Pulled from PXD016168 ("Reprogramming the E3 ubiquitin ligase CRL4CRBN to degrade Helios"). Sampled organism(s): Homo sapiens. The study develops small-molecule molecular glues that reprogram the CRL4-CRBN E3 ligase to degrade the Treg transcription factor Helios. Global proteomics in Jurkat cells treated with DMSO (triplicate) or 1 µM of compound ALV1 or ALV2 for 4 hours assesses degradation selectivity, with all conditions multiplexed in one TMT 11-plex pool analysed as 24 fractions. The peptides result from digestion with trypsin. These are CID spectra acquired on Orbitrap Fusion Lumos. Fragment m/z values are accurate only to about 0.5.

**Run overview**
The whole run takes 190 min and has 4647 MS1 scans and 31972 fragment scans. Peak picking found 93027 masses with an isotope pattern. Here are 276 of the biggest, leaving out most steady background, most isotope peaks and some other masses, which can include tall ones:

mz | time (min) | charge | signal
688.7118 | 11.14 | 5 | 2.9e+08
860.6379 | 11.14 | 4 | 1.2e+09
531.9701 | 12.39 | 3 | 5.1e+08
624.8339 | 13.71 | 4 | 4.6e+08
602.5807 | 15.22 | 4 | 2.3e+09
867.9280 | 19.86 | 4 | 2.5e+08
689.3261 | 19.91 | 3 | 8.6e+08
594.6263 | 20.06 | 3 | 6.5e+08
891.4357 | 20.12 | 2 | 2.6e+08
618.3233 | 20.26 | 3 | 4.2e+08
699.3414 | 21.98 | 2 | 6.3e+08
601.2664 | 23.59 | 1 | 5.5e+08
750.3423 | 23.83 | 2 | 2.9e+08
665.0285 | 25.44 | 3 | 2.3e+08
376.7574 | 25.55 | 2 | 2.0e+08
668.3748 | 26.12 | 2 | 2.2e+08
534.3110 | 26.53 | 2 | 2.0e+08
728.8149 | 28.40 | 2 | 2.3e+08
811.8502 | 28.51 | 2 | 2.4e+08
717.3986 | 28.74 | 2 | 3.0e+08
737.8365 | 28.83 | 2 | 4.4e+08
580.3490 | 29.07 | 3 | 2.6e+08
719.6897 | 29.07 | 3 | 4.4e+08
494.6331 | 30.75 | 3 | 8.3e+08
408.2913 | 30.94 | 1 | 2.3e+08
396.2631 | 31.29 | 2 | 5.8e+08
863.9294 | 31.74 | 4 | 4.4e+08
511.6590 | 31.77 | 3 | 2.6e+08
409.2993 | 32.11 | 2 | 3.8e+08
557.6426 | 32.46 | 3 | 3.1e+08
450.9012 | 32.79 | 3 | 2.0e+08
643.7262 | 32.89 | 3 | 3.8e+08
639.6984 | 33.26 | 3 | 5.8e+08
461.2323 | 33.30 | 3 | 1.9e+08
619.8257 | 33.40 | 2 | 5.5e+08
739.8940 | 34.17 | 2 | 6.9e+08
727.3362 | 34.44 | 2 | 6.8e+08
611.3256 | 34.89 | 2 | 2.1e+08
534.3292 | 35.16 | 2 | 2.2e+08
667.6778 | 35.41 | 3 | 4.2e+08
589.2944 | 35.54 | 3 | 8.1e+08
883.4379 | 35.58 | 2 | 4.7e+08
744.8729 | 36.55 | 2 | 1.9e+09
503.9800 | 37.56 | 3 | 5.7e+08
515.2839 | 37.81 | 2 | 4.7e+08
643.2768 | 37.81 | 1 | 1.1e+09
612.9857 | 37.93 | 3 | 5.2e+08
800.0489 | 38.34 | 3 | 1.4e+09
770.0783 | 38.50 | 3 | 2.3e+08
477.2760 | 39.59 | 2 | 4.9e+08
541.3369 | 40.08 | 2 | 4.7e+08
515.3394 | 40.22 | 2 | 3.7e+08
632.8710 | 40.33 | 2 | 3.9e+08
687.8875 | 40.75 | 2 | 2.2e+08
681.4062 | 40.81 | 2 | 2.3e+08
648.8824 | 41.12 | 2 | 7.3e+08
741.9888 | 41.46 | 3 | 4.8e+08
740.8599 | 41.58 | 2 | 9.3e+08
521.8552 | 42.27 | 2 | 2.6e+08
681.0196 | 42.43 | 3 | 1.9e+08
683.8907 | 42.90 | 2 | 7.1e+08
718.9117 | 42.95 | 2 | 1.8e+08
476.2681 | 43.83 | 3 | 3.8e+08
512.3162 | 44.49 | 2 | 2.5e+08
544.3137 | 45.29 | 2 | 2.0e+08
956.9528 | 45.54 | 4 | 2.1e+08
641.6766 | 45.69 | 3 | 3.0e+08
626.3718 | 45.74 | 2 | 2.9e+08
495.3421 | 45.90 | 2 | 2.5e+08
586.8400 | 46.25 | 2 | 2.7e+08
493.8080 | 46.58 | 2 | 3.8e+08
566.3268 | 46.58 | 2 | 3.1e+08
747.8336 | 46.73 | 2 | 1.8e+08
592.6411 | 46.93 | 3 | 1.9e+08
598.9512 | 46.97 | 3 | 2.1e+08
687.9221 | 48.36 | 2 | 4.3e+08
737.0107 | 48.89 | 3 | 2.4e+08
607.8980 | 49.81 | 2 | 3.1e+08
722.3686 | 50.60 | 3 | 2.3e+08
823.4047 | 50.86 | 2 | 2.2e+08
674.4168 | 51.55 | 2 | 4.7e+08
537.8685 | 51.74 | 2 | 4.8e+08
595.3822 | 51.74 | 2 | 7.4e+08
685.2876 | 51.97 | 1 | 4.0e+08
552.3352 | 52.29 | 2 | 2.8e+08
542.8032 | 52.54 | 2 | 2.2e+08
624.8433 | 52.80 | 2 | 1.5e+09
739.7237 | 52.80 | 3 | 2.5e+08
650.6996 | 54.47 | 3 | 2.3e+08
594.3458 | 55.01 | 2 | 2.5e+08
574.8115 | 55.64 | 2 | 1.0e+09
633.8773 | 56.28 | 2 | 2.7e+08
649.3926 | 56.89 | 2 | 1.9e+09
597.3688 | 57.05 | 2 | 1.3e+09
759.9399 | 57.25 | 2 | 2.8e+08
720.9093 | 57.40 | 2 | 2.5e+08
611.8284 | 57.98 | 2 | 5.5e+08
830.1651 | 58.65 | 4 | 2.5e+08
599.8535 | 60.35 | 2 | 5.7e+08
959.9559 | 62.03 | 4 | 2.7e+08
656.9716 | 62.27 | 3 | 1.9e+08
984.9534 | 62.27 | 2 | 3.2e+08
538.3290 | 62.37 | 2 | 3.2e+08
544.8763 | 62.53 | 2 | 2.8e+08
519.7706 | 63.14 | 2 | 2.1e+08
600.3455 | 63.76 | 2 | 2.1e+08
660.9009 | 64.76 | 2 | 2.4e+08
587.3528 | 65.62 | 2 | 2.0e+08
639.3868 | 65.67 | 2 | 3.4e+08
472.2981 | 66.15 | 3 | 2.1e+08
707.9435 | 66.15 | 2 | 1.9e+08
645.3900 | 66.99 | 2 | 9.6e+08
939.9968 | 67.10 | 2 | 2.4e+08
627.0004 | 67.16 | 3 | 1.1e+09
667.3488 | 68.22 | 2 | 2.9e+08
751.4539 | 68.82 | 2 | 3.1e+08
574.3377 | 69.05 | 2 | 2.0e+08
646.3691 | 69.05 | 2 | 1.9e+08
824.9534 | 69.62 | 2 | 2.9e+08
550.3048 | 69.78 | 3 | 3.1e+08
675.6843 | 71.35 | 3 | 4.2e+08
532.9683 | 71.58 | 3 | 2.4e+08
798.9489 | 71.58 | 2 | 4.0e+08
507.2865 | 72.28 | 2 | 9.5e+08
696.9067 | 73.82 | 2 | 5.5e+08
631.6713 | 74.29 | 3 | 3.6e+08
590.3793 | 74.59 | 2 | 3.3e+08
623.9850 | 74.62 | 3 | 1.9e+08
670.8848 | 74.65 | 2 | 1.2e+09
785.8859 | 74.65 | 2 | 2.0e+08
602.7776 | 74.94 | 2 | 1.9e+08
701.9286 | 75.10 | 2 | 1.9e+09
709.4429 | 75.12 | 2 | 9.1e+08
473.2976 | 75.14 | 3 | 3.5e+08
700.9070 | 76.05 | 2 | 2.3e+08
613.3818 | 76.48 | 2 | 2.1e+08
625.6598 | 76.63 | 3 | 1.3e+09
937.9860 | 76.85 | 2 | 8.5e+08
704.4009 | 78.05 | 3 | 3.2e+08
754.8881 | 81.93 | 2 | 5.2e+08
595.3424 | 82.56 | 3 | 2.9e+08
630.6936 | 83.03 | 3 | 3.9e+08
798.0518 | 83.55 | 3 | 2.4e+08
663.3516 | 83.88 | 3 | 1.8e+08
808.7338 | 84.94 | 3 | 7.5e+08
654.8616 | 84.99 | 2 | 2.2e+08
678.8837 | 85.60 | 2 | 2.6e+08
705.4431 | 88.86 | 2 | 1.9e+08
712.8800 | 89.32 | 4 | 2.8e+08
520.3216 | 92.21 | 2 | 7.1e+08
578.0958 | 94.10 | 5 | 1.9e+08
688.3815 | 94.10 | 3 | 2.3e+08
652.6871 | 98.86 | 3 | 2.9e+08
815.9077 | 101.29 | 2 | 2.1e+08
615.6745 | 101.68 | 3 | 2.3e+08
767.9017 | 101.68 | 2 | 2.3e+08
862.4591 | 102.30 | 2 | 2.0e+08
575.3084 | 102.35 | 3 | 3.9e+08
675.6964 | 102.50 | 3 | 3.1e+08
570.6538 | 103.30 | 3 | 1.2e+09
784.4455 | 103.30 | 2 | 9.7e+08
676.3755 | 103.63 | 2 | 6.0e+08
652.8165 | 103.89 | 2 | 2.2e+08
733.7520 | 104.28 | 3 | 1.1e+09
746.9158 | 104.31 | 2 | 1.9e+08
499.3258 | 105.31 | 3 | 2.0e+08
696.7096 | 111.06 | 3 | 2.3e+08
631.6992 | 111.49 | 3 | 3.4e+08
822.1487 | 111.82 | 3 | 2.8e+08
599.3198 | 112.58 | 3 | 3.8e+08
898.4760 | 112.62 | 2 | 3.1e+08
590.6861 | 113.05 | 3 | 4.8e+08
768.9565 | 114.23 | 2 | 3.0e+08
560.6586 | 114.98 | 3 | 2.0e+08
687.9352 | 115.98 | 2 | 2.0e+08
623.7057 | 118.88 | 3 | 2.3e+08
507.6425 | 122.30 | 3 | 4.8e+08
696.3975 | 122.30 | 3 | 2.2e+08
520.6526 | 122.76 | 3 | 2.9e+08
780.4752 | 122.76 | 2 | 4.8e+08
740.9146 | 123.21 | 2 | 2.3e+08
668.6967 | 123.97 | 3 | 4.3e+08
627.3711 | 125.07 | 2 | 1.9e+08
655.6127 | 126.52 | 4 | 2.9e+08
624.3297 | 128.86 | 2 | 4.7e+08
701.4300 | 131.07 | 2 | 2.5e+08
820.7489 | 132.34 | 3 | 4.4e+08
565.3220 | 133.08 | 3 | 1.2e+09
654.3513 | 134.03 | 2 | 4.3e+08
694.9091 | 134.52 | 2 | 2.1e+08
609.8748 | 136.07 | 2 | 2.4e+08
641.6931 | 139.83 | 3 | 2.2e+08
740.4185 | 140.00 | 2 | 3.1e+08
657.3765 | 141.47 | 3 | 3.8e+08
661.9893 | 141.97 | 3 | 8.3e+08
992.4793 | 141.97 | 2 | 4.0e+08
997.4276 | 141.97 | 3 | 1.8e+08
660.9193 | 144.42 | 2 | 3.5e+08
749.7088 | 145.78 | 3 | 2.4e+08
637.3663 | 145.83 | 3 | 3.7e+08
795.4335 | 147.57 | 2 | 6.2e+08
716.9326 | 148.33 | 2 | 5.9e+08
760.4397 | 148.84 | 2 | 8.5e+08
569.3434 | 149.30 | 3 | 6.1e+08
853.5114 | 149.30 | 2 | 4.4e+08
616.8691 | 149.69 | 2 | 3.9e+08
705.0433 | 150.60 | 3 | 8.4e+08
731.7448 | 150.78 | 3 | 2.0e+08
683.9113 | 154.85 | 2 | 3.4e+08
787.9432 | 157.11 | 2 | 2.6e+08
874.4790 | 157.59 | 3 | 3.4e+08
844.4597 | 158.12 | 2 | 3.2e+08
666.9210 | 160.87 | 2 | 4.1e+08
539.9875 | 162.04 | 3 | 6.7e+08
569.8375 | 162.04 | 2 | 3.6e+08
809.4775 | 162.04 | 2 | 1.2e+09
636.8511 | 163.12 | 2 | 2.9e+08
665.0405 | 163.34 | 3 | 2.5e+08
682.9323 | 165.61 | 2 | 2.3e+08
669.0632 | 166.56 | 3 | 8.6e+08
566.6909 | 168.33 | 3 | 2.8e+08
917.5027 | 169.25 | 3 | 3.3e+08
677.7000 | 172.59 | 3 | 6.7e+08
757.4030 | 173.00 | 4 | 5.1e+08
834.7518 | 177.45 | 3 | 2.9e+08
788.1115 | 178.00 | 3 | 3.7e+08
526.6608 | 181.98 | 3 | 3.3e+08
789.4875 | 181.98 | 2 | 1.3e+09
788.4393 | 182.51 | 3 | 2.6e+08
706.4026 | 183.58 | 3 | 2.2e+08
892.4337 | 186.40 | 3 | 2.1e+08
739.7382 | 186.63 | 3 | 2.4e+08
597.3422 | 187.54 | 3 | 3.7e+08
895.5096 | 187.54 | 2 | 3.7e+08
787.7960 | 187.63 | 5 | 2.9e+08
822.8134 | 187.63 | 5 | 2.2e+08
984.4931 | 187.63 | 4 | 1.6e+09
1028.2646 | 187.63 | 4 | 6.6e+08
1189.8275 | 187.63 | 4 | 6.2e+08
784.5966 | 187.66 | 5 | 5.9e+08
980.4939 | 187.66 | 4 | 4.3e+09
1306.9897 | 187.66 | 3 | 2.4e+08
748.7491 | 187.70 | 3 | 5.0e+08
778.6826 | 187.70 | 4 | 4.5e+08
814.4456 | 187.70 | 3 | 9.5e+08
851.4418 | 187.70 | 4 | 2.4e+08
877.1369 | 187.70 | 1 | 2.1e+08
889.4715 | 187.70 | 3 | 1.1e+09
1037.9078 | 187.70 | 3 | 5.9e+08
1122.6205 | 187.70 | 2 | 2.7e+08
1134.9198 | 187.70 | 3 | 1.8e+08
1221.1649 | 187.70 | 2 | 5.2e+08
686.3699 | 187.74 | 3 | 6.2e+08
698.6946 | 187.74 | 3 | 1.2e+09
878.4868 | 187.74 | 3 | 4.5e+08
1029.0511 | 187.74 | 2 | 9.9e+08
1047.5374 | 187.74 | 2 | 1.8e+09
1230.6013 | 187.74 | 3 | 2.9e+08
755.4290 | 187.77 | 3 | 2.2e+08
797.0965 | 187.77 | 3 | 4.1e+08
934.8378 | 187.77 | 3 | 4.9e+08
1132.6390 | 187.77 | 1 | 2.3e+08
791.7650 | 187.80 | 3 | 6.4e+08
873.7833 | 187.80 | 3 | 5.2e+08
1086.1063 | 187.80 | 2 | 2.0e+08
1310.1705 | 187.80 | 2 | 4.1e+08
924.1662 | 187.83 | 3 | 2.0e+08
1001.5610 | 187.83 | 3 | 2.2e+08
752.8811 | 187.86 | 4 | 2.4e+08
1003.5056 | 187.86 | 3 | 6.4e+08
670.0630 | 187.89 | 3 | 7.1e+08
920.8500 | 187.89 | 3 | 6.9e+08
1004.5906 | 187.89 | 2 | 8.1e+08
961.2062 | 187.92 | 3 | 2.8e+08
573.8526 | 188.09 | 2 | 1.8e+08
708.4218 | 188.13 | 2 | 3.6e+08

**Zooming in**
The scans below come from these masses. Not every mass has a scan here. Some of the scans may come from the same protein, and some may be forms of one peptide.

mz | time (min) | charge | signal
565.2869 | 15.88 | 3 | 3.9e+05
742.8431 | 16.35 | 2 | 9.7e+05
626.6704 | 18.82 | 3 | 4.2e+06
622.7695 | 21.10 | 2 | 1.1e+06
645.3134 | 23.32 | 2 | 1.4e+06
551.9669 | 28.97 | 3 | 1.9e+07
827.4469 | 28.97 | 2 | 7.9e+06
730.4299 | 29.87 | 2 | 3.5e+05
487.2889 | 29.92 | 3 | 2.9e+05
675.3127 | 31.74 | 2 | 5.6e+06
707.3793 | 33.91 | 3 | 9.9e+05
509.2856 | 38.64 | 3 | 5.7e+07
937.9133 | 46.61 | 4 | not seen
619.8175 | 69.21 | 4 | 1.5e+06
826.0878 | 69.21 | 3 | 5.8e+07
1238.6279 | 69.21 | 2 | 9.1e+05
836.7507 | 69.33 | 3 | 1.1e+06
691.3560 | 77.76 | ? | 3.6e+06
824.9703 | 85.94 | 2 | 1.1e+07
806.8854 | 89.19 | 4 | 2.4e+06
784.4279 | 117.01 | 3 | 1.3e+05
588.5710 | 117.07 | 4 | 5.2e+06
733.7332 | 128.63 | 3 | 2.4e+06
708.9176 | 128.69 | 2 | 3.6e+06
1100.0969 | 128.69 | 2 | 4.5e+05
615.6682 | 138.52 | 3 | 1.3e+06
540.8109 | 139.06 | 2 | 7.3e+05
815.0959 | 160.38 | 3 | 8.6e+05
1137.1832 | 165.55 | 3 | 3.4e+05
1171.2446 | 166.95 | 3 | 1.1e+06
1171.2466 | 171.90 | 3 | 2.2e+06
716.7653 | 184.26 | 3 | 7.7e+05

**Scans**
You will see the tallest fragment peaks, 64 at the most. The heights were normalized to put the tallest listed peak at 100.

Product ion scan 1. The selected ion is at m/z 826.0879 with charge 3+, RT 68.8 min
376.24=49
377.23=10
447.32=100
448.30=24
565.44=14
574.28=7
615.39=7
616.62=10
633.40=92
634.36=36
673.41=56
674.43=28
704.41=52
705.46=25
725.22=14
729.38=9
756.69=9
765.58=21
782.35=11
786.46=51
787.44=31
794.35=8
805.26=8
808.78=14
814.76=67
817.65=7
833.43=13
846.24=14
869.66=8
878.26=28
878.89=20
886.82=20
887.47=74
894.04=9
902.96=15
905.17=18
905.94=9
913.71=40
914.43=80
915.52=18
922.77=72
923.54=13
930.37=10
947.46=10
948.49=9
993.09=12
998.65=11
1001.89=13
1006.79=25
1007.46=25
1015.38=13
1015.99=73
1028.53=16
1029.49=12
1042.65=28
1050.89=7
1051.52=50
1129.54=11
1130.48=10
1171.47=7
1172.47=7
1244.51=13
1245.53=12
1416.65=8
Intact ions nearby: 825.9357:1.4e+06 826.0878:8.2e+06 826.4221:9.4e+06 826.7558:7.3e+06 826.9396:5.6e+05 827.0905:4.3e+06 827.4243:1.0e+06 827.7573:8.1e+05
Suggested sequence: [TMT6plex]-DQTVIQNTDGNNNEAWAK[TMT6plex] (very strong)
Protein: Serotransferrin (TF, Q29443, Bos taurus), a common contaminant
Peak identities: 376.24 (y1), 377.23 (y1 iso1), 447.32 (y2), 448.30 (y2 iso1), 565.44 (b8++), 574.28 (b3), 615.39 (y3-H2O), 633.40 (y3), 634.36 (y3 iso1), 673.41 (b4), 704.41 (y4), 705.46 (y4 iso1), 725.22 (y11++), 765.58 (b12++), 782.35 (y12++), 786.46 (b5), 787.44 (b5 iso1), 833.43 (y5), 846.24 (y13++), 886.82 (b14++), 913.71 (b15-H2O++), 914.43 (b6), 915.52 (b6 iso1), 922.77 (b15++), 947.46 (y6), 1015.38 (b16++), 1028.53 (b7), 1029.49 (b7 iso1), 1050.89 (b17++), 1129.54 (b8), 1130.48 (b8 iso1), 1244.51 (b9), 1245.53 (b9 iso1)

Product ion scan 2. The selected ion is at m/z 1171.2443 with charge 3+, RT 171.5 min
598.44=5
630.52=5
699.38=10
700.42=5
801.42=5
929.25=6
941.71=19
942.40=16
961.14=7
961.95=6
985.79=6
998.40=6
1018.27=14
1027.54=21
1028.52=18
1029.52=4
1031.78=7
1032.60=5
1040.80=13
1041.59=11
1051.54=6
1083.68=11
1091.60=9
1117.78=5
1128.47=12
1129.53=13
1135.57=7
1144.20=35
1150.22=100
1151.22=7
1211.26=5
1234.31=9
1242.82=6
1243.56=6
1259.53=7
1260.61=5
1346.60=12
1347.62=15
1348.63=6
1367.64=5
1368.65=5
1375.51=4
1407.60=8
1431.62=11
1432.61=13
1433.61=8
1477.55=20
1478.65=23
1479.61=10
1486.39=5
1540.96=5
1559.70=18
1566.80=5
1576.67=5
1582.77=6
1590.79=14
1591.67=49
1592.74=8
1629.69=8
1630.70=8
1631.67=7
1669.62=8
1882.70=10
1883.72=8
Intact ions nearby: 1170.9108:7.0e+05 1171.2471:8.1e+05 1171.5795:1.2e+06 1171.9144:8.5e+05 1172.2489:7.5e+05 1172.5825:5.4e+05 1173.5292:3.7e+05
Suggested sequence: [TMT6plex]-TPIGTPAM[Oxidation]N[Deamidated]MATPTPGHIMSMTPEQLQAWR (strong) / [TMT6plex]-TPIGTPAMN[Deamidated]M[Oxidation]ATPTPGHIMSMTPEQLQAWR (very weak)
The doubt is over which residue is modified.
Protein: Splicing factor 3B subunit 1 (SF3B1, O75533)
Peak identities (best match): 598.44 (b4), 699.38 (b5), 700.42 (b5 iso1), 801.42 (y6), 941.71 (y16++), 1018.27 (b18++), 1027.54 (y8), 1040.80 (y18++), 1083.68 (b19++), 1128.47 (y9), 1129.53 (b9), 1234.31 (b22-H2O++), 1259.53 (y10), 1260.61 (b10), 1346.60 (y11), 1347.62 (b24-NH3++ or b24-H2O++), 1407.60 (y25++), 1432.61 (b12), 1433.61 (b12 iso1), 1477.55 (y12), 1478.65 (y12 iso1), 1486.39 (y27++), 1540.96 (b27++), 1576.67 (b28++), 1590.79 (y13), 1591.67 (y29++), 1669.62 (b29++)

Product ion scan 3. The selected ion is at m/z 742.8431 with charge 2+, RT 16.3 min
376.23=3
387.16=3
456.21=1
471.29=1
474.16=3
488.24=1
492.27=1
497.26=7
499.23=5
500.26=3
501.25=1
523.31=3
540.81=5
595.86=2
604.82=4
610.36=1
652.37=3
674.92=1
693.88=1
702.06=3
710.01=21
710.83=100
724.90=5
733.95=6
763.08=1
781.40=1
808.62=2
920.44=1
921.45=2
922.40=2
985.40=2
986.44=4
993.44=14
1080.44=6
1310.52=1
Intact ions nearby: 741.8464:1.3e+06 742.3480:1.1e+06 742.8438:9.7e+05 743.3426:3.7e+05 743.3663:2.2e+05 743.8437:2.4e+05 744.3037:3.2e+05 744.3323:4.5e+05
Suggested sequence: EFQSPDEEM[Oxidation]K[TMT6plex] (very strong)
Protein: Splicing factor 3B subunit 1 (SF3B1, O75533)
Peak identities: 376.23 (y1), 387.16 (b3-H2O), 474.16 (b4-H2O), 497.26 (y6++), 523.31 (y2), 540.81 (y7++), 604.82 (y8++), 652.37 (y3), 733.95 (parent-H2O++), 781.40 (y4), 993.44 (y6), 1080.44 (y7)

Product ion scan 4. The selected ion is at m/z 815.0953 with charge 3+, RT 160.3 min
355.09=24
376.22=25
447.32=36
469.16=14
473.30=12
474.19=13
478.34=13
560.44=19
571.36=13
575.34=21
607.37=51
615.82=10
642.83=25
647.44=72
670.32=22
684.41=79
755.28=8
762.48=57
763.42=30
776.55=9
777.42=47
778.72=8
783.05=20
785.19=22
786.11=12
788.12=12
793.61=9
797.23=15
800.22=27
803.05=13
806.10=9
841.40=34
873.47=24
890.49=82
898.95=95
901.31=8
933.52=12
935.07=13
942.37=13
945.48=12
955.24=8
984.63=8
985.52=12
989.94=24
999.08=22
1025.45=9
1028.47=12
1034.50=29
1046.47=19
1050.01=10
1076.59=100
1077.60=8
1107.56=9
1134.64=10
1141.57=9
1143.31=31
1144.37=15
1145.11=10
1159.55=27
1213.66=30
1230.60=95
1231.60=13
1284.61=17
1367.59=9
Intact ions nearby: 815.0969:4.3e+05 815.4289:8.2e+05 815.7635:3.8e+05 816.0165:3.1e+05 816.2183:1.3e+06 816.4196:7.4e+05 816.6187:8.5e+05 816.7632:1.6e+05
Suggested sequence: [TMT6plex]-DETPLC[Carbamidomethyl]TIAHWQDSLAK[TMT6plex] (very strong)
Protein: AT-rich interactive domain-containing protein 1B (ARID1B, Q8NFD5)
Peak identities: 376.22 (y1), 447.32 (y2), 474.19 (b2), 560.44 (y3), 571.36 (b8-H2O++), 575.34 (b3), 607.37 (y8++), 615.82 (b9++), 642.83 (y9++), 647.44 (y4), 684.41 (b10++), 762.48 (y5), 763.42 (y5 iso1), 777.42 (b11++), 841.40 (b12++), 873.47 (y6-NH3), 890.49 (y6), 898.95 (b13++), 933.52 (b14-H2O++), 935.07 (y14++), 942.37 (b14++), 945.48 (b6), 985.52 (y15++), 989.94 (b15-H2O++), 999.08 (b15++), 1025.45 (b16-H2O++), 1028.47 (b7-H2O), 1034.50 (b16++), 1046.47 (b7), 1050.01 (y16++), 1076.59 (y7), 1077.60 (y7 iso1), 1141.57 (b8-H2O), 1159.55 (b8), 1213.66 (y8), 1230.60 (b9), 1231.60 (b9 iso1), 1284.61 (y9), 1367.59 (b10)

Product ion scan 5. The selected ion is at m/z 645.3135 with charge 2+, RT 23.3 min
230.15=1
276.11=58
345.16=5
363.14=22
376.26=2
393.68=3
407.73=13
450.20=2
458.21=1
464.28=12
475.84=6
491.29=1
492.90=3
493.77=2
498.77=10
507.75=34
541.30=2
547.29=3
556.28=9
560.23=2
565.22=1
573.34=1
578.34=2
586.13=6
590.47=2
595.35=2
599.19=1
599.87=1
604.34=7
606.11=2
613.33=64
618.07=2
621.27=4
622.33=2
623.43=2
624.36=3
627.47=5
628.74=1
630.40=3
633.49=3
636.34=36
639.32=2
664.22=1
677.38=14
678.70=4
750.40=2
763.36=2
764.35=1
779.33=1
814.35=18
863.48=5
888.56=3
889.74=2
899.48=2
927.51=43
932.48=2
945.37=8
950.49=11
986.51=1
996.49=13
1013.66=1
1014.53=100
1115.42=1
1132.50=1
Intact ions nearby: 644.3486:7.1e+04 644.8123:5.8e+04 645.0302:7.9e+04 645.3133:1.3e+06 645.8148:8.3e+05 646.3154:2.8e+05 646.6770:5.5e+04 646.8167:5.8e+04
Suggested sequence: [TMT6plex]-NM[Oxidation]SVHLSPC[Carbamidomethyl] (very strong)
Protein: Small ribosomal subunit protein uS17 (RPS11, P62280)
Peak identities: 276.11 (y2), 345.16 (y3-H2O), 363.14 (y3), 407.73 (b5++), 464.28 (b6++), 498.77 (b7-H2O++), 507.75 (b7++), 556.28 (b8++), 578.34 (b3), 595.35 (y5-H2O), 613.33 (y5), 636.34 (parent-H2O++), 677.38 (b4), 814.35 (b5), 927.51 (b6), 996.49 (b7-H2O), 1014.53 (b7)

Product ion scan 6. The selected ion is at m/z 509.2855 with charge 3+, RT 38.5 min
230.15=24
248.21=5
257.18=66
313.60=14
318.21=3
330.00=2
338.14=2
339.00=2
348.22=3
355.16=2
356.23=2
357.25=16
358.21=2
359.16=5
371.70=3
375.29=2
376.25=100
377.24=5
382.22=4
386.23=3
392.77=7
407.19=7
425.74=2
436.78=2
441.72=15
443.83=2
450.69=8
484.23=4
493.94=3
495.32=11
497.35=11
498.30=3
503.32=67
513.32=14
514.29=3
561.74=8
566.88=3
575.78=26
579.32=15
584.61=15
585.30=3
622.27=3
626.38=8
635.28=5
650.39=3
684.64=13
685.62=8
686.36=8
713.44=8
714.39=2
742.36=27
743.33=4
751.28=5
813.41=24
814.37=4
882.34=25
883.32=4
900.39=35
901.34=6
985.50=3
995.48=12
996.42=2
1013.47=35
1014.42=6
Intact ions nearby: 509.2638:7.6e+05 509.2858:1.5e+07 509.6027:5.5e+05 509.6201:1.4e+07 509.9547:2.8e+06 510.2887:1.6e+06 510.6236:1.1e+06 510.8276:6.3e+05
Suggested sequence: [TMT6plex]-EYGYASLHK[TMT6plex] (very strong)
Protein: Chromodomain-helicase-DNA-binding protein 1 (CHD1, O14646)
Peak identities: 257.18 (y2++), 357.25 (y4++), 359.16 (b1), 371.70 (b4++), 376.25 (y1), 377.24 (y1 iso1), 392.77 (y5++), 407.19 (b5++), 441.72 (b6-H2O++), 450.69 (b6++), 495.32 (y2-H2O), 513.32 (y2), 514.29 (y2 iso1), 579.32 (b3), 584.61 (y8++), 626.38 (y3), 713.44 (y4), 714.39 (y4 iso1), 742.36 (b4), 743.33 (b4 iso1), 813.41 (b5), 814.37 (b5 iso1), 882.34 (b6-H2O), 883.32 (b6-H2O iso1), 900.39 (b6), 901.34 (b6 iso1), 995.48 (b7-H2O), 996.42 (b7-H2O iso1), 1013.47 (b7), 1014.42 (b7 iso1)

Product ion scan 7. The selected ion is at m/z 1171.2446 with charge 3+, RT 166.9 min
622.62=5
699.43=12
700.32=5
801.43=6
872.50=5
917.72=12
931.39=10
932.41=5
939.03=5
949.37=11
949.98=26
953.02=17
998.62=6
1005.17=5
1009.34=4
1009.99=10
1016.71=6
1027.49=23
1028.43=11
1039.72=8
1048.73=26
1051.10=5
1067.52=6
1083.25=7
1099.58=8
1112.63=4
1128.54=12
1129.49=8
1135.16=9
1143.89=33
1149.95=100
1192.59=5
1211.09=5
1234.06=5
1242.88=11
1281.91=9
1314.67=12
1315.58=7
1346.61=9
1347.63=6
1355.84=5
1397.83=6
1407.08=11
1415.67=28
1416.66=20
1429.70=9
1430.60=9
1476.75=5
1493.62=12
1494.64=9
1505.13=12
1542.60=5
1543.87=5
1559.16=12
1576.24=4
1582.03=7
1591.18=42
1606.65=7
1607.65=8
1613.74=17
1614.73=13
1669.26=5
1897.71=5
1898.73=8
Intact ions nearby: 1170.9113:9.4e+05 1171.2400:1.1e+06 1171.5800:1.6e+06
Suggested sequence: unidentified

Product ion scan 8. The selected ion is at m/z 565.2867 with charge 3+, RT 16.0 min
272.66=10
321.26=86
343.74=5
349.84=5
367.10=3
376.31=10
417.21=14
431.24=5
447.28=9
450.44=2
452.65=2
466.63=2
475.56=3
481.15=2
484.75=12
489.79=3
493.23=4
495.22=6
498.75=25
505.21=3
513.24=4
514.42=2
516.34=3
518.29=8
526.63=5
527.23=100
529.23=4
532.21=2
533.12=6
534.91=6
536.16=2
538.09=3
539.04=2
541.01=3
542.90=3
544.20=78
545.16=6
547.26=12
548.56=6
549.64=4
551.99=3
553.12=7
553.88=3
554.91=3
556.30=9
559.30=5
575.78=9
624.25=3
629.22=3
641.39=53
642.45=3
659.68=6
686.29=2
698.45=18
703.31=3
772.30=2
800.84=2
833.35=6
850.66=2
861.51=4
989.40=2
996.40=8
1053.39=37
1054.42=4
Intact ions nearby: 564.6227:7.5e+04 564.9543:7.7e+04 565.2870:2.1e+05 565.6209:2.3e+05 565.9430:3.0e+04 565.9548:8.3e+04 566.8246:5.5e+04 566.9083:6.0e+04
Suggested sequence: [TMT6plex]-HM[Oxidation]DGM[Oxidation]YGPPAK[TMT6plex] (very strong)
Protein: AT-rich interactive domain-containing protein 1B (ARID1B, Q8NFD5)
Peak identities: 272.66 (y3++), 321.26 (y4++), 349.84 (y5++), 376.31 (y1), 417.21 (b5++), 431.24 (y6++), 447.28 (y2), 498.75 (b6++), 527.23 (b7++), 544.20 (y3), 545.16 (y3 iso1), 575.78 (b8++), 629.22 (b3), 641.39 (y4), 642.45 (y4 iso1), 686.29 (b4), 698.45 (y5), 833.35 (b5), 861.51 (y6), 996.40 (b6), 1053.39 (b7), 1054.42 (b7 iso1)

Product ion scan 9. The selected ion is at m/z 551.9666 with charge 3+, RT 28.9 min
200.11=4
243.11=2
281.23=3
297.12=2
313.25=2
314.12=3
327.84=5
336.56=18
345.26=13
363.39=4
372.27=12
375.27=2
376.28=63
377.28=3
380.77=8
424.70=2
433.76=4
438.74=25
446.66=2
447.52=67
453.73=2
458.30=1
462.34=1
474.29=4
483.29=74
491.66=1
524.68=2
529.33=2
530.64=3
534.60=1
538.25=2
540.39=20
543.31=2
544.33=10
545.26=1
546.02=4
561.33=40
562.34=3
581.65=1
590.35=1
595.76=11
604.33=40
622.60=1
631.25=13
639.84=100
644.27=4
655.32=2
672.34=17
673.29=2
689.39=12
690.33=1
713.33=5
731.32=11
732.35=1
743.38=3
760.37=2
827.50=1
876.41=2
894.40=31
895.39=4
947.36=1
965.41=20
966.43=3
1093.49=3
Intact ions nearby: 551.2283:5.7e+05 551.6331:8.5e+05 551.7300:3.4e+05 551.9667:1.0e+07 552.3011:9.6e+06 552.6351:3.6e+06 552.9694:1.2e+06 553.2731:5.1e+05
Suggested sequence: [TMT6plex]-EVADSYAQNAK[TMT6plex] (very strong)
Protein: STING ER exit protein (STEEP1, Q9H5V9)
Peak identities: 281.23 (y3++), 345.26 (y4++), 376.28 (y1), 377.28 (y1 iso1), 380.77 (y5++), 438.74 (b6-H2O++), 447.52 (b6++ or y2), 458.30 (b2), 474.29 (b7-H2O++), 483.29 (b7++), 529.33 (b3), 538.25 (b8-H2O++), 543.31 (y3-H2O), 544.33 (y3-NH3), 545.26 (y3-NH3 iso1), 546.02 (parent-H2O+++), 561.33 (y3), 562.34 (y3 iso1), 595.76 (b9-H2O++ or b9-NH3++), 604.33 (b9++), 631.25 (b10-H2O++ or b10-NH3++), 639.84 (b10++), 644.27 (b4), 672.34 (y4-NH3), 673.29 (y4-NH3 iso1), 689.39 (y4), 690.33 (y4 iso1), 713.33 (b5-H2O), 731.32 (b5), 732.35 (b5 iso1), 743.38 (y5-NH3), 876.41 (b6-H2O), 894.40 (b6), 895.39 (b6 iso1), 965.41 (b7), 966.43 (b7 iso1), 1093.49 (b8)

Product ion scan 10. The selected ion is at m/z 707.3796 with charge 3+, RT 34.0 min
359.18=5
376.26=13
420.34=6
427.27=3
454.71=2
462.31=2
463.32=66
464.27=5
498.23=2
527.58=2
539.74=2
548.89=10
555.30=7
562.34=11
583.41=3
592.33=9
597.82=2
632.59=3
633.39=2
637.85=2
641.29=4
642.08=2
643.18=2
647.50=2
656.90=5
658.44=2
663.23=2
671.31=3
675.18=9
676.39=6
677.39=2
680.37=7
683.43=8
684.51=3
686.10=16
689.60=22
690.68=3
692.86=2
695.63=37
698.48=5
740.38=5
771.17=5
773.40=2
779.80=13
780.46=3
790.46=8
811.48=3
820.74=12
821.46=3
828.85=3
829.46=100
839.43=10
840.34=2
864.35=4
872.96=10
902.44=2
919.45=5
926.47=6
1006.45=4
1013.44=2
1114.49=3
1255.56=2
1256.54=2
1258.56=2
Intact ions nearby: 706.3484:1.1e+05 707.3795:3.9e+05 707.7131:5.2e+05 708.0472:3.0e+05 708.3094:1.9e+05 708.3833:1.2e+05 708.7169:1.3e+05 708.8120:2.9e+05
Suggested sequence: [TMT6plex]-EPVGAGVSSTSENNVSK[TMT6plex] (very strong)
Protein: Isoform 3 of Kinesin-like protein KIF1B (KIF1B, O60333-3)
Peak identities: 376.26 (y1), 463.32 (y2), 464.27 (y2 iso1), 548.89 (b10-H2O++), 555.30 (b3), 562.34 (y3), 592.33 (b11-H2O++), 641.29 (y10++), 656.90 (b12-H2O++), 683.43 (b5), 684.51 (b5 iso1), 740.38 (b6), 779.80 (b14++), 790.46 (y5), 811.48 (a7), 820.74 (b15-H2O++ or b15-NH3++), 821.46 (b7-H2O), 829.46 (b15++), 839.43 (b7), 840.34 (b7 iso1), 902.44 (y6-NH3), 919.45 (y6), 926.47 (b8), 1006.45 (y7), 1013.44 (b9), 1114.49 (b10)

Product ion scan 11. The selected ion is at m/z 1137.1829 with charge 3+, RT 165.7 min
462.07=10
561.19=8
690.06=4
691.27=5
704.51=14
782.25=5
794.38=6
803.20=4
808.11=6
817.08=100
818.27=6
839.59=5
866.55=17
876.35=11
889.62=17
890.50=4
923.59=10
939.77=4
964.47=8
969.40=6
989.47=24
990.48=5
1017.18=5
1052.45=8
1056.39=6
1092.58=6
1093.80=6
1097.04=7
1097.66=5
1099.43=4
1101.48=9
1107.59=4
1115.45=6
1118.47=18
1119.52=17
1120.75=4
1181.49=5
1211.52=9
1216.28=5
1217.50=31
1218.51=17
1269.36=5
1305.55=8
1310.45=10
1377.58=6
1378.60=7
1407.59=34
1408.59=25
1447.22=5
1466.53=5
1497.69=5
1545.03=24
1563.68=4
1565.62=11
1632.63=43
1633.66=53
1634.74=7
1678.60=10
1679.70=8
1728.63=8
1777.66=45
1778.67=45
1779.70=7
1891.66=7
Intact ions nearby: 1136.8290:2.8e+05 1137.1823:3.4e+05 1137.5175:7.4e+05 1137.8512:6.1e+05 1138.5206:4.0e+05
Suggested sequence: [TMT6plex]-TDSDDLLEVC[Carbamidomethyl]GEDVPQPEEEEFETIER (very strong)
Protein: Chromodomain-helicase-DNA-binding protein 1 (CHD1, O14646)
Peak identities: 462.07 (y7++), 704.51 (y11++), 794.38 (y6), 817.08 (y13++), 866.55 (y14++), 876.35 (b6), 889.62 (b14++), 923.59 (y15++ or y7), 989.47 (b7), 990.48 (b7 iso1), 1052.45 (y8), 1097.04 (y18++), 1118.47 (b8), 1181.49 (y9), 1217.50 (b9), 1218.51 (b9 iso1), 1310.45 (y10), 1377.58 (b10), 1407.59 (y11), 1408.59 (y11 iso1), 1545.03 (b25-H2O++ or b25-NH3++), 1563.68 (b12), 1632.63 (y13), 1633.66 (y13 iso1), 1678.60 (b13), 1679.70 (b13 iso1), 1777.66 (b14), 1778.67 (b14 iso1)

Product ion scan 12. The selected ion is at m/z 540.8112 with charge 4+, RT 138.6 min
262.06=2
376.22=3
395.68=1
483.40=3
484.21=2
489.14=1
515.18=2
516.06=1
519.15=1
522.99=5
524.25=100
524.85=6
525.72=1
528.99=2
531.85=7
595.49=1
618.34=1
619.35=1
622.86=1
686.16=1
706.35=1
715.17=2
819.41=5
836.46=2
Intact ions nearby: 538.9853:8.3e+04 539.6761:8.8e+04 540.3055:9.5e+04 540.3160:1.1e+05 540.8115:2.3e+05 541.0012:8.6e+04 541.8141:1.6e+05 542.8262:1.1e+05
Suggested sequence: unknown

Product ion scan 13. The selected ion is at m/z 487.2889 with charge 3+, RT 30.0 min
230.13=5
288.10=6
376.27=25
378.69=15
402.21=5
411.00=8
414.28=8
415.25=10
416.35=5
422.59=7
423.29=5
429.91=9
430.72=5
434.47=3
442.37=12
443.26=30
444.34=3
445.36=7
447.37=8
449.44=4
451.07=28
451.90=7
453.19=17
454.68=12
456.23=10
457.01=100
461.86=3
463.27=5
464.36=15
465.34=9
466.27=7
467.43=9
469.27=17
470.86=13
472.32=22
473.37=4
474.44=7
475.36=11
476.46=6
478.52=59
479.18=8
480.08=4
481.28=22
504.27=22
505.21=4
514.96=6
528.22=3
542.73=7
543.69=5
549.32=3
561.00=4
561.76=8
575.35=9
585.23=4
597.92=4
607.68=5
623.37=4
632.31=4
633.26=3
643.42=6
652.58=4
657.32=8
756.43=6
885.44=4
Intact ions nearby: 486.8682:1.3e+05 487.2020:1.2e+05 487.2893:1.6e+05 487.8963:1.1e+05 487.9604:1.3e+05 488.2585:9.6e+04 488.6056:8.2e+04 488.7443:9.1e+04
Suggested sequence: [TMT6plex]-QVAEVEAQK[TMT6plex] (very strong)
Protein: Golgin subfamily A member 4 (GOLGA4, Q13439)
Peak identities: 376.27 (y1), 378.69 (b5++), 402.21 (y5++), 443.26 (b6++), 457.01 (b2), 478.52 (b7++), 481.28 (parent-H2O+++), 504.27 (y2), 505.21 (y2 iso1), 528.22 (b3), 575.35 (y3), 657.32 (b4), 756.43 (b5), 885.44 (b6)

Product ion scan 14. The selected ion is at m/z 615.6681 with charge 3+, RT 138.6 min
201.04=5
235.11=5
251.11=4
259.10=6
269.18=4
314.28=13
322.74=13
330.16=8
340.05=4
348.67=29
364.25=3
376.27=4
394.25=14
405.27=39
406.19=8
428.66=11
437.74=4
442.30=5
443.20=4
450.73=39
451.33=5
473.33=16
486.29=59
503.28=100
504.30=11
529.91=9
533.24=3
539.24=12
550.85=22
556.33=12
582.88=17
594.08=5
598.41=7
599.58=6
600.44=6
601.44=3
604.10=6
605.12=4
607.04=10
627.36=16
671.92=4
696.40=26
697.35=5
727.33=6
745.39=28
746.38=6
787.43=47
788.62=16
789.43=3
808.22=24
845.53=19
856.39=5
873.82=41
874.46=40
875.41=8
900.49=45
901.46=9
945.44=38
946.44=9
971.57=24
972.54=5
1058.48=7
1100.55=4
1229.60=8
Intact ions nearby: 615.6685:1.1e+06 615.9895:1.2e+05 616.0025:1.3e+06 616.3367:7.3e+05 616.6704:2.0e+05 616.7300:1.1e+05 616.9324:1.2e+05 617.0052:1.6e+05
Suggested sequence: [TMT6plex]-LVNAC[Carbamidomethyl]LAEELPHIH (very strong)
Protein: BolA-like protein 2 (BOLA2, Q9H3K6)
Peak identities: 251.11 (y2-H2O), 269.18 (y2), 314.28 (b4++), 394.25 (b5++), 406.19 (y3), 428.66 (y7-H2O++), 437.74 (y7++), 442.30 (b2), 450.73 (b6++), 473.33 (y8++), 486.29 (b7++), 503.28 (y4), 504.30 (y4 iso1), 529.91 (y9++), 539.24 (b3-NH3), 550.85 (b8++), 556.33 (b3), 598.41 (y5-H2O), 627.36 (b4), 671.92 (b10++), 727.33 (y6-H2O), 745.39 (y6), 746.38 (y6 iso1), 787.43 (b5), 788.62 (b5 iso1), 845.53 (b13++), 856.39 (y7-H2O), 874.46 (y7), 875.41 (y7 iso1), 900.49 (b6), 901.46 (b6 iso1), 945.44 (y8), 946.44 (y8 iso1), 971.57 (b7), 972.54 (b7 iso1), 1058.48 (y9), 1100.55 (b8), 1229.60 (b9)

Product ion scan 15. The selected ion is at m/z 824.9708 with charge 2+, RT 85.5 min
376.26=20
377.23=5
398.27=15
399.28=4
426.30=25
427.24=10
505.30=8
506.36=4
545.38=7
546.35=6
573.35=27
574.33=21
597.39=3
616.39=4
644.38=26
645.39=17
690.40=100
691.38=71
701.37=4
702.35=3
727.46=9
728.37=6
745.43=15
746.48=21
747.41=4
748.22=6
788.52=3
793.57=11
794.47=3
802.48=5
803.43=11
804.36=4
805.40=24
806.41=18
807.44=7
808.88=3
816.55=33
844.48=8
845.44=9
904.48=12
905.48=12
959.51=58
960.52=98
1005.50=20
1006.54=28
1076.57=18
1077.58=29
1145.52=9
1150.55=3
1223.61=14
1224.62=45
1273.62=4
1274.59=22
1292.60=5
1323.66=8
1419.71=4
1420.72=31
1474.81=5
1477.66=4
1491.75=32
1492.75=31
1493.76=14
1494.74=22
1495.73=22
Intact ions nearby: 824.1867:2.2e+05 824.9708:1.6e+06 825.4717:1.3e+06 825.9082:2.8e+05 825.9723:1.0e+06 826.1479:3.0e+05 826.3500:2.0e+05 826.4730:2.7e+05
Suggested sequence: [TMT6plex]-PVFATVDGQEK[TMT6plex] (very strong)
Protein: Mitochondrial-processing peptidase subunit alpha (PMPCA, Q10713)
Peak identities: 376.26 (y1), 377.23 (y1 iso1), 398.27 (a2), 426.30 (b2), 427.24 (b2 iso1), 505.30 (y2), 545.38 (a3), 573.35 (b3), 644.38 (b4), 690.40 (y4), 727.46 (b5-H2O), 745.43 (b5), 788.52 (y5-NH3), 805.40 (y5), 844.48 (b6), 904.48 (y6), 959.51 (b7), 1005.50 (y7), 1076.57 (y8), 1223.61 (y9), 1273.62 (b10)

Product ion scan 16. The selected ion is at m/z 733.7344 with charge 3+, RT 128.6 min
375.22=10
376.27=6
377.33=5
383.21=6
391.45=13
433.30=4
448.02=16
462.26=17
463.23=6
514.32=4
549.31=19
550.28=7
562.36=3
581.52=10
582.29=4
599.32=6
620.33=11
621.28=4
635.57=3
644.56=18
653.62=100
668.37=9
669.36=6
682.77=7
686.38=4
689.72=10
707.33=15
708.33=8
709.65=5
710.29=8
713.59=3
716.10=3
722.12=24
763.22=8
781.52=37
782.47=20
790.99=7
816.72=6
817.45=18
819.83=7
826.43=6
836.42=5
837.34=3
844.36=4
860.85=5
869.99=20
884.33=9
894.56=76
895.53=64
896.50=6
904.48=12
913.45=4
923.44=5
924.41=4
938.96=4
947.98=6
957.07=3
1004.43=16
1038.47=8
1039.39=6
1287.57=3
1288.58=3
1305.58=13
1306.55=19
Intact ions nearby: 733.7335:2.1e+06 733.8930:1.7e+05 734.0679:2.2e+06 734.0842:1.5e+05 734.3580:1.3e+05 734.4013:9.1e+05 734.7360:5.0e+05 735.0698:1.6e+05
Suggested sequence: [TMT6plex]-VQGPGILPGLDSESASSSIR (very strong)
Protein: Proton-activated chloride channel (PACC1, Q9H813)
Peak identities: 375.22 (y3), 391.45 (b6++), 448.02 (b7++), 462.26 (y4), 463.23 (y4 iso1), 514.32 (b3), 549.31 (y5), 550.28 (y5 iso1), 581.52 (b10++), 620.33 (y6), 621.28 (y6 iso1), 653.62 (y13++), 668.37 (b5), 707.33 (y7), 708.33 (y7 iso1), 781.52 (b6 or b14-H2O++), 836.42 (y8), 837.34 (y8 iso1), 894.56 (b7), 923.44 (y9), 1038.47 (y10), 1039.39 (y10 iso1), 1287.57 (y13-H2O), 1305.58 (y13)

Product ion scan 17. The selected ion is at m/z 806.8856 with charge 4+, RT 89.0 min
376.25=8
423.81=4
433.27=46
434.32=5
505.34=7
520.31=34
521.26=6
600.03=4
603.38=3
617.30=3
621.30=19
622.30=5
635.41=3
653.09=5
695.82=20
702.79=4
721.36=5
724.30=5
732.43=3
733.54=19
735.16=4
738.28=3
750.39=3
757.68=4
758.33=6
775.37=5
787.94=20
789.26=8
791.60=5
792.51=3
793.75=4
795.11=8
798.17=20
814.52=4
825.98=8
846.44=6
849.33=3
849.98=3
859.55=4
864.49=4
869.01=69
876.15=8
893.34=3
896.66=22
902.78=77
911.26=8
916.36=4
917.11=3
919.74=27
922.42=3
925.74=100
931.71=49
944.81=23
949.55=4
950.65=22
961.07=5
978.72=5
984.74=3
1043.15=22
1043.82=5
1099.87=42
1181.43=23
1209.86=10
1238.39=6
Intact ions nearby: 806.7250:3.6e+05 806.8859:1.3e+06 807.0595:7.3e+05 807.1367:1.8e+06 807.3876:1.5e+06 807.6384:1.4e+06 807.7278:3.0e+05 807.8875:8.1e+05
Suggested sequence: [TMT6plex]-AHYGSSAYGLVHC[Carbamidomethyl]C[Carbamidomethyl]YEIYGGETSGK[TMT6plex] (very strong)
Protein: DNA-directed RNA polymerase I subunit RPA1 (POLR1A, O95602)
Peak identities: 376.25 (y1), 433.27 (y2), 434.32 (y2 iso1), 520.31 (y3), 521.26 (y3 iso1), 603.38 (y4-H2O), 621.30 (y4), 622.30 (y4 iso1), 732.43 (y5-H2O), 733.54 (b17+++ or y5-NH3), 750.39 (y5), 787.94 (b18+++ or y12-H2O++), 789.26 (y6-H2O), 846.44 (y7-H2O), 864.49 (y7), 869.01 (b21+++), 896.66 (b14++ or b22-H2O+++), 902.78 (b22+++), 931.71 (b23+++), 950.65 (b24+++), 1043.15 (b16++), 1099.87 (b17++), 1181.43 (b18++), 1209.86 (b19++)

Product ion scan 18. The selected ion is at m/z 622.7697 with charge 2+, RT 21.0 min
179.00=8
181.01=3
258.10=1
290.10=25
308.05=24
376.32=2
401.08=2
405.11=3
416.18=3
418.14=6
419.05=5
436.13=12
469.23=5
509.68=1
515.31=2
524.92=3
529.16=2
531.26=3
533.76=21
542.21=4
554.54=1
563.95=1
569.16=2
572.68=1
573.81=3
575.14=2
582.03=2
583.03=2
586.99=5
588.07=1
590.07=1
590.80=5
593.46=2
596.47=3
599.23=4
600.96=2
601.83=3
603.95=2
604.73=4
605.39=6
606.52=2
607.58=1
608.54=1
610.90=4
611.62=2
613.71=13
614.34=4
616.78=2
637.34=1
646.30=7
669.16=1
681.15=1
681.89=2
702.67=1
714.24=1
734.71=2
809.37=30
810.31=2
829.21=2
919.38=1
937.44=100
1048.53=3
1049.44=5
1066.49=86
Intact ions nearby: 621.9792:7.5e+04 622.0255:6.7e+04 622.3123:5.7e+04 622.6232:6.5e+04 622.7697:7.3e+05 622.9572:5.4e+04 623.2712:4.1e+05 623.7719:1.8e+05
Suggested sequence: [TMT6plex]-SVDDYQEC[Carbamidomethyl] (very strong)
Protein: Serotransferrin (TF, Q29443, Bos taurus), a common contaminant
Peak identities: 179.00 (y1), 290.10 (y2-H2O), 308.05 (y2), 416.18 (b2), 418.14 (y3-H2O), 436.13 (y3), 531.26 (b3), 599.23 (y4), 613.71 (parent-H2O++), 646.30 (b4), 809.37 (b5), 810.31 (b5 iso1), 937.44 (b6), 1048.53 (b7-H2O), 1049.44 (b7-NH3), 1066.49 (b7)

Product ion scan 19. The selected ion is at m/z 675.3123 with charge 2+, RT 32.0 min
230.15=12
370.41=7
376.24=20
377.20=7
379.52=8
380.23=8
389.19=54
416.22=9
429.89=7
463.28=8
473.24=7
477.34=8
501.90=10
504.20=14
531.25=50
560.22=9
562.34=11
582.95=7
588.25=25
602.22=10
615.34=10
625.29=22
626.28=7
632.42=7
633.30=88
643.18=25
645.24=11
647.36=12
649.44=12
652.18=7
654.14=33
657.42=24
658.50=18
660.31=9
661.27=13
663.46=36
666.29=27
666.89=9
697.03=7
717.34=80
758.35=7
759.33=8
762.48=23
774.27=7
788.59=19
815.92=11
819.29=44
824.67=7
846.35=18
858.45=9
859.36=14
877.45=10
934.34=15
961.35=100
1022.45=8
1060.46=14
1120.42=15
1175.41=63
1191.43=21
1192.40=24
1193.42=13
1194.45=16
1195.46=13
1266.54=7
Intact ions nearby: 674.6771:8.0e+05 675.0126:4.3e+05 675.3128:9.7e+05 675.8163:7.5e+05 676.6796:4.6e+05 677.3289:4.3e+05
Suggested sequence: [TMT6plex]-WDADEDVDR (very strong)
Protein: Glucose-induced degradation protein 4 homolog (GID4, Q8IVV7)
Peak identities: 389.19 (y3), 416.22 (b1), 504.20 (y4), 531.25 (b2), 602.22 (b3), 633.30 (y5), 666.29 (parent-H2O++), 717.34 (b4), 819.29 (y7), 846.35 (b5), 934.34 (y8), 961.35 (b6), 1060.46 (b7), 1175.41 (b8)

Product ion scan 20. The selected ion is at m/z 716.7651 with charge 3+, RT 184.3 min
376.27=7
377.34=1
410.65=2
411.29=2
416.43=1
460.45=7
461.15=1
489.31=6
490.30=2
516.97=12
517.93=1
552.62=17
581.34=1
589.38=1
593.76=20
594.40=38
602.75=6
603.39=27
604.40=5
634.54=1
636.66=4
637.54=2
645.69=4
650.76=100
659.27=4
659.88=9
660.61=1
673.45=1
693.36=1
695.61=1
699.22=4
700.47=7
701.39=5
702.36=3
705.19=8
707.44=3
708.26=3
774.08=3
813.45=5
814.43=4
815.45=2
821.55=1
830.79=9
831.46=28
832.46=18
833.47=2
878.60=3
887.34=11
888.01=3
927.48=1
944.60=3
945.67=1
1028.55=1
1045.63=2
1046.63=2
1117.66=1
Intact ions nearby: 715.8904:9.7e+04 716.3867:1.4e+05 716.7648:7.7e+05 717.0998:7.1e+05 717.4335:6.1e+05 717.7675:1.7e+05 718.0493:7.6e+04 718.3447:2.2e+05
Suggested sequence: [TMT6plex]-AIGPHDVLATLLN[Deamidated]NLK[TMT6plex] (weak) / [TMT6plex]-AIGPHDVLATLLNN[Deamidated]LK[TMT6plex] (weak)
The doubt is over which residue is modified.
Protein: Splicing factor 3B subunit 1 (SF3B1, O75533)
Peak identities (best match): 376.27 (y1), 377.34 (y1 iso1), 410.65 (b6++), 489.31 (y2), 490.30 (y2 iso1), 516.97 (b8++), 552.62 (b9++), 593.76 (b10-H2O++), 602.75 (b10++), 603.39 (y3), 604.40 (y3 iso1), 650.76 (b11-H2O++ or b11-NH3++), 659.88 (b11++), 700.47 (y4-H2O), 813.45 (y5-H2O), 830.79 (b14++ or y13-H2O++), 831.46 (y5), 832.46 (y5 iso1), 887.34 (b15++), 944.60 (y6), 945.67 (y6 iso1), 1045.63 (y7), 1046.63 (y7 iso1)

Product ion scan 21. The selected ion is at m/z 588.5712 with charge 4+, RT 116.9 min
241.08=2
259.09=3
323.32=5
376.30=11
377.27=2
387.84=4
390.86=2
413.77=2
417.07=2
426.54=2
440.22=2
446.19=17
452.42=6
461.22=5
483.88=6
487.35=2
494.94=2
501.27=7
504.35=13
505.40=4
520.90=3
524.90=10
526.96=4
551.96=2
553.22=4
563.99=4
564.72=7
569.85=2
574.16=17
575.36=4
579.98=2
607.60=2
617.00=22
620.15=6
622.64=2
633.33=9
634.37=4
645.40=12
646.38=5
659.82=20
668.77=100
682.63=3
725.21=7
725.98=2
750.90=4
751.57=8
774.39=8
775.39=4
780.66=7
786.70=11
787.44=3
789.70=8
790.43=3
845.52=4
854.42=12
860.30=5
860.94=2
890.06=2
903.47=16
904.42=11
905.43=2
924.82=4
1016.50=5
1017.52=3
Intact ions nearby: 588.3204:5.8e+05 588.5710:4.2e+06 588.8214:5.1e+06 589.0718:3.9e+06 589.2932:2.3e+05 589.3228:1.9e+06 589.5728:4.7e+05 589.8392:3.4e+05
Suggested sequence: [TMT6plex]-AC[Carbamidomethyl]LAEELPHIHAFEQK[TMT6plex] (very strong)
Protein: BolA-like protein 2 (BOLA2, Q9H3K6)
Peak identities: 376.30 (y1), 377.27 (y1 iso1), 446.19 (y9+++), 461.22 (b2), 487.35 (y2-NH3), 504.35 (y2), 505.40 (y2 iso1), 524.90 (b12+++), 617.00 (b9-H2O++ or b14+++), 633.33 (y3), 634.37 (y3 iso1), 645.40 (b4), 646.38 (b4 iso1), 668.77 (y9++), 750.90 (b11++), 774.39 (b5), 775.39 (b5 iso1), 786.70 (b12++), 789.70 (y11++), 854.42 (y12++), 903.47 (b6), 904.42 (b6 iso1), 1016.50 (b7), 1017.52 (b7 iso1)

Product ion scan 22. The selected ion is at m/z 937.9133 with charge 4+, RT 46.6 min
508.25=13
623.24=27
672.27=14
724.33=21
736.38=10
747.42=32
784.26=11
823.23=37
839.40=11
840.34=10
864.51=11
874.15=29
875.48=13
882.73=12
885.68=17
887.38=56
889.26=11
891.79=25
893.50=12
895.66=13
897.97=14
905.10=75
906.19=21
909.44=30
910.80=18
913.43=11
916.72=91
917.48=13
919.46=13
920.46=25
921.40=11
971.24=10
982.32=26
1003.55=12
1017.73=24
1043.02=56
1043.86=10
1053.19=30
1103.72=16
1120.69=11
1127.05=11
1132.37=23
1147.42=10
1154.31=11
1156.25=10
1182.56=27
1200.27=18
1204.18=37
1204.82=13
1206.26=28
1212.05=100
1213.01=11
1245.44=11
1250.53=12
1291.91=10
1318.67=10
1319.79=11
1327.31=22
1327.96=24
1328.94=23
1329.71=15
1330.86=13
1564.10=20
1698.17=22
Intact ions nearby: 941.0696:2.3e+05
Suggested sequence: NAGNAEDPHTETQQPEATAAATSNPSSMTDTPGNPAAP (strong)
Protein: BAG family molecular chaperone regulator 3 (BAG3, O95817)
Peak identities: 508.25 (y6-H2O), 623.24 (y7), 672.27 (b7), 724.33 (y8), 747.42 (b14++), 839.40 (y9), 889.26 (b9-NH3), 982.32 (b19++), 1017.73 (b20++), 1053.19 (b21++), 1103.72 (b22++), 1147.42 (b23++), 1204.18 (b24++), 1245.44 (y13), 1564.10 (b31++), 1698.17 (b34++)

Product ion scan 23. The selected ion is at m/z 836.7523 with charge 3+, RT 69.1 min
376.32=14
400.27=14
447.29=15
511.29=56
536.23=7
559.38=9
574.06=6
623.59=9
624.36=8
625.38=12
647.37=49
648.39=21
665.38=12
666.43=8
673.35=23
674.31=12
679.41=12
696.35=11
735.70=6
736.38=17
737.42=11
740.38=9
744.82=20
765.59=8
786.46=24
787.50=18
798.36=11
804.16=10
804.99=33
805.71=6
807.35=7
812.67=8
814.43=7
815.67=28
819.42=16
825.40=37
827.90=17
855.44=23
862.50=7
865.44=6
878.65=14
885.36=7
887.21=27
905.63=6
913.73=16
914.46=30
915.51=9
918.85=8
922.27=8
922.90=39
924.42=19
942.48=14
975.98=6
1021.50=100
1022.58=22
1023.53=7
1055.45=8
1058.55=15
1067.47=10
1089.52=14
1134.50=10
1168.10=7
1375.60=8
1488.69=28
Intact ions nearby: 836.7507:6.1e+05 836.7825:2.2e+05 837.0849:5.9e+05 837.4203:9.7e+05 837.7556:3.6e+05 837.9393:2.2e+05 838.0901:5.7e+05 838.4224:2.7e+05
Against scan 1, the neutral mass is about 31.99 Da heavier. The peaks in common include that scan's b4, b5, b6, b12++, b14++, b15++, y1 and y2. Shifted by that mass, divided by the ion's charge: scan 1's y3 to 665.38, y4 to 736.38, y5 to 865.44, y12++ to 798.36.
Suggested sequence: [TMT6plex]-DQTVIQNTDGNNNEAW[Dioxidation]AK[TMT6plex] (strong)
Protein: Serotransferrin (TF, Q29443, Bos taurus), a common contaminant
Peak identities: 376.32 (y1), 447.29 (y2), 647.37 (y3-H2O), 648.39 (y3-H2O iso1), 665.38 (y3), 673.35 (b4), 674.31 (b4 iso1), 736.38 (y4), 765.59 (b12++), 786.46 (b5), 798.36 (y12++), 865.44 (y5), 887.21 (b14++), 914.46 (b6), 915.51 (b6 iso1), 918.85 (y14++), 922.90 (b15++), 1067.47 (b17++)

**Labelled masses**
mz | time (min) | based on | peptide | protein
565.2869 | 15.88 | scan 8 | [TMT6plex]-HM[Oxidation]DGM[Oxidation]YGPPAK[TMT6plex] | ARID1B
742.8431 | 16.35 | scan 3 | EFQSPDEEM[Oxidation]K[TMT6plex] | SF3B1
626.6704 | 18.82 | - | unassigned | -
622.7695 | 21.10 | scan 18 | [TMT6plex]-SVDDYQEC[Carbamidomethyl] | TF of Bos taurus, a contaminant
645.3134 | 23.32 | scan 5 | [TMT6plex]-NM[Oxidation]SVHLSPC[Carbamidomethyl] | RPS11
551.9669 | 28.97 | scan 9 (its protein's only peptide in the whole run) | [TMT6plex]-EVADSYAQNAK[TMT6plex] | STEEP1 (rests on one peptide)
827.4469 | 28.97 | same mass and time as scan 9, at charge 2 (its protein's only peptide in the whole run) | [TMT6plex]-EVADSYAQNAK[TMT6plex] | STEEP1 (rests on one peptide)
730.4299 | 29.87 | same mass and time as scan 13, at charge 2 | [TMT6plex]-QVAEVEAQK[TMT6plex] | GOLGA4
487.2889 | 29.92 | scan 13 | [TMT6plex]-QVAEVEAQK[TMT6plex] | GOLGA4
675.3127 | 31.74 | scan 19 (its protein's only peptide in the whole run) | [TMT6plex]-WDADEDVDR | GID4 (rests on one peptide)
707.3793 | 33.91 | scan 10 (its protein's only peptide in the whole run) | [TMT6plex]-EPVGAGVSSTSENNVSK[TMT6plex] | KIF1B (rests on one peptide)
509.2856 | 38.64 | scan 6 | [TMT6plex]-EYGYASLHK[TMT6plex] | CHD1
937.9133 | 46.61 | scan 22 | NAGNAEDPHTETQQPEATAAATSNPSSMTDTPGNPAAP | BAG3
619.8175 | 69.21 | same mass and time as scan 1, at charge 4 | [TMT6plex]-DQTVIQNTDGNNNEAWAK[TMT6plex] | TF of Bos taurus, a contaminant
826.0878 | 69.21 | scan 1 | [TMT6plex]-DQTVIQNTDGNNNEAWAK[TMT6plex] | TF of Bos taurus, a contaminant
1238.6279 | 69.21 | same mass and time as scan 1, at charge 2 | [TMT6plex]-DQTVIQNTDGNNNEAWAK[TMT6plex] | TF of Bos taurus, a contaminant
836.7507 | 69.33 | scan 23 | [TMT6plex]-DQTVIQNTDGNNNEAW[Dioxidation]AK[TMT6plex] | TF of Bos taurus, a contaminant
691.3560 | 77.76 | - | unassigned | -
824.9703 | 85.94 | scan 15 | [TMT6plex]-PVFATVDGQEK[TMT6plex] | PMPCA
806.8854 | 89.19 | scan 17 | [TMT6plex]-AHYGSSAYGLVHC[Carbamidomethyl]C[Carbamidomethyl]YEIYGGETSGK[TMT6plex] | POLR1A
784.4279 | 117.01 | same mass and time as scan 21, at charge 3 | [TMT6plex]-AC[Carbamidomethyl]LAEELPHIHAFEQK[TMT6plex] | BOLA2
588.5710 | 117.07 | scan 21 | [TMT6plex]-AC[Carbamidomethyl]LAEELPHIHAFEQK[TMT6plex] | BOLA2
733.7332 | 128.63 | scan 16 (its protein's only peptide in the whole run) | [TMT6plex]-VQGPGILPGLDSESASSSIR | PACC1 (rests on one peptide)
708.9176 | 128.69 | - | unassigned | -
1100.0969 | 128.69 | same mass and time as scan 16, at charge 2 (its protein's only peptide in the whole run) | [TMT6plex]-VQGPGILPGLDSESASSSIR | PACC1 (rests on one peptide)
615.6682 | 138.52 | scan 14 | [TMT6plex]-LVNAC[Carbamidomethyl]LAEELPHIH | BOLA2
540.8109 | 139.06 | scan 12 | unassigned | -
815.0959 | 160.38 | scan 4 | [TMT6plex]-DETPLC[Carbamidomethyl]TIAHWQDSLAK[TMT6plex] | ARID1B
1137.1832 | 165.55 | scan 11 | [TMT6plex]-TDSDDLLEVC[Carbamidomethyl]GEDVPQPEEEEFETIER | CHD1
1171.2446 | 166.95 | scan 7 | unassigned | -
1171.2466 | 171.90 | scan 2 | [TMT6plex]-TPIGTPAM[Oxidation]N[Deamidated]MATPTPGHIMSMTPEQLQAWR (site uncertain) | SF3B1
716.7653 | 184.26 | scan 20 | [TMT6plex]-AIGPHDVLATLLN[Deamidated]NLK[TMT6plex] (site uncertain) | SF3B1

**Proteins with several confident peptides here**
- Scans 1, 18 and 23: 2 peptides of Serotransferrin (TF, Q29443, Bos taurus), a common contaminant. These scans cover residues 257-264 and 561-578 of its 704 residues.
- Scans 2, 3 and 20: 3 peptides of Splicing factor 3B subunit 1 (SF3B1, O75533). These scans cover residues 358-387, 776-785 and 1087-1102 of its 1304 residues.
- Scans 4 and 8: 2 peptides of AT-rich interactive domain-containing protein 1B (ARID1B, Q8NFD5). These scans cover residues 1445-1455 and 1997-2013 of its 2319 residues.
- Scans 6 and 11: 2 peptides of Chromodomain-helicase-DNA-binding protein 1 (CHD1, O14646). These scans cover residues 250-276 and 680-688 of its 1710 residues.
- Scans 14 and 21: 2 peptides of BolA-like protein 2 (BOLA2, Q9H3K6). These scans cover residues 55-73 of its 86 residues.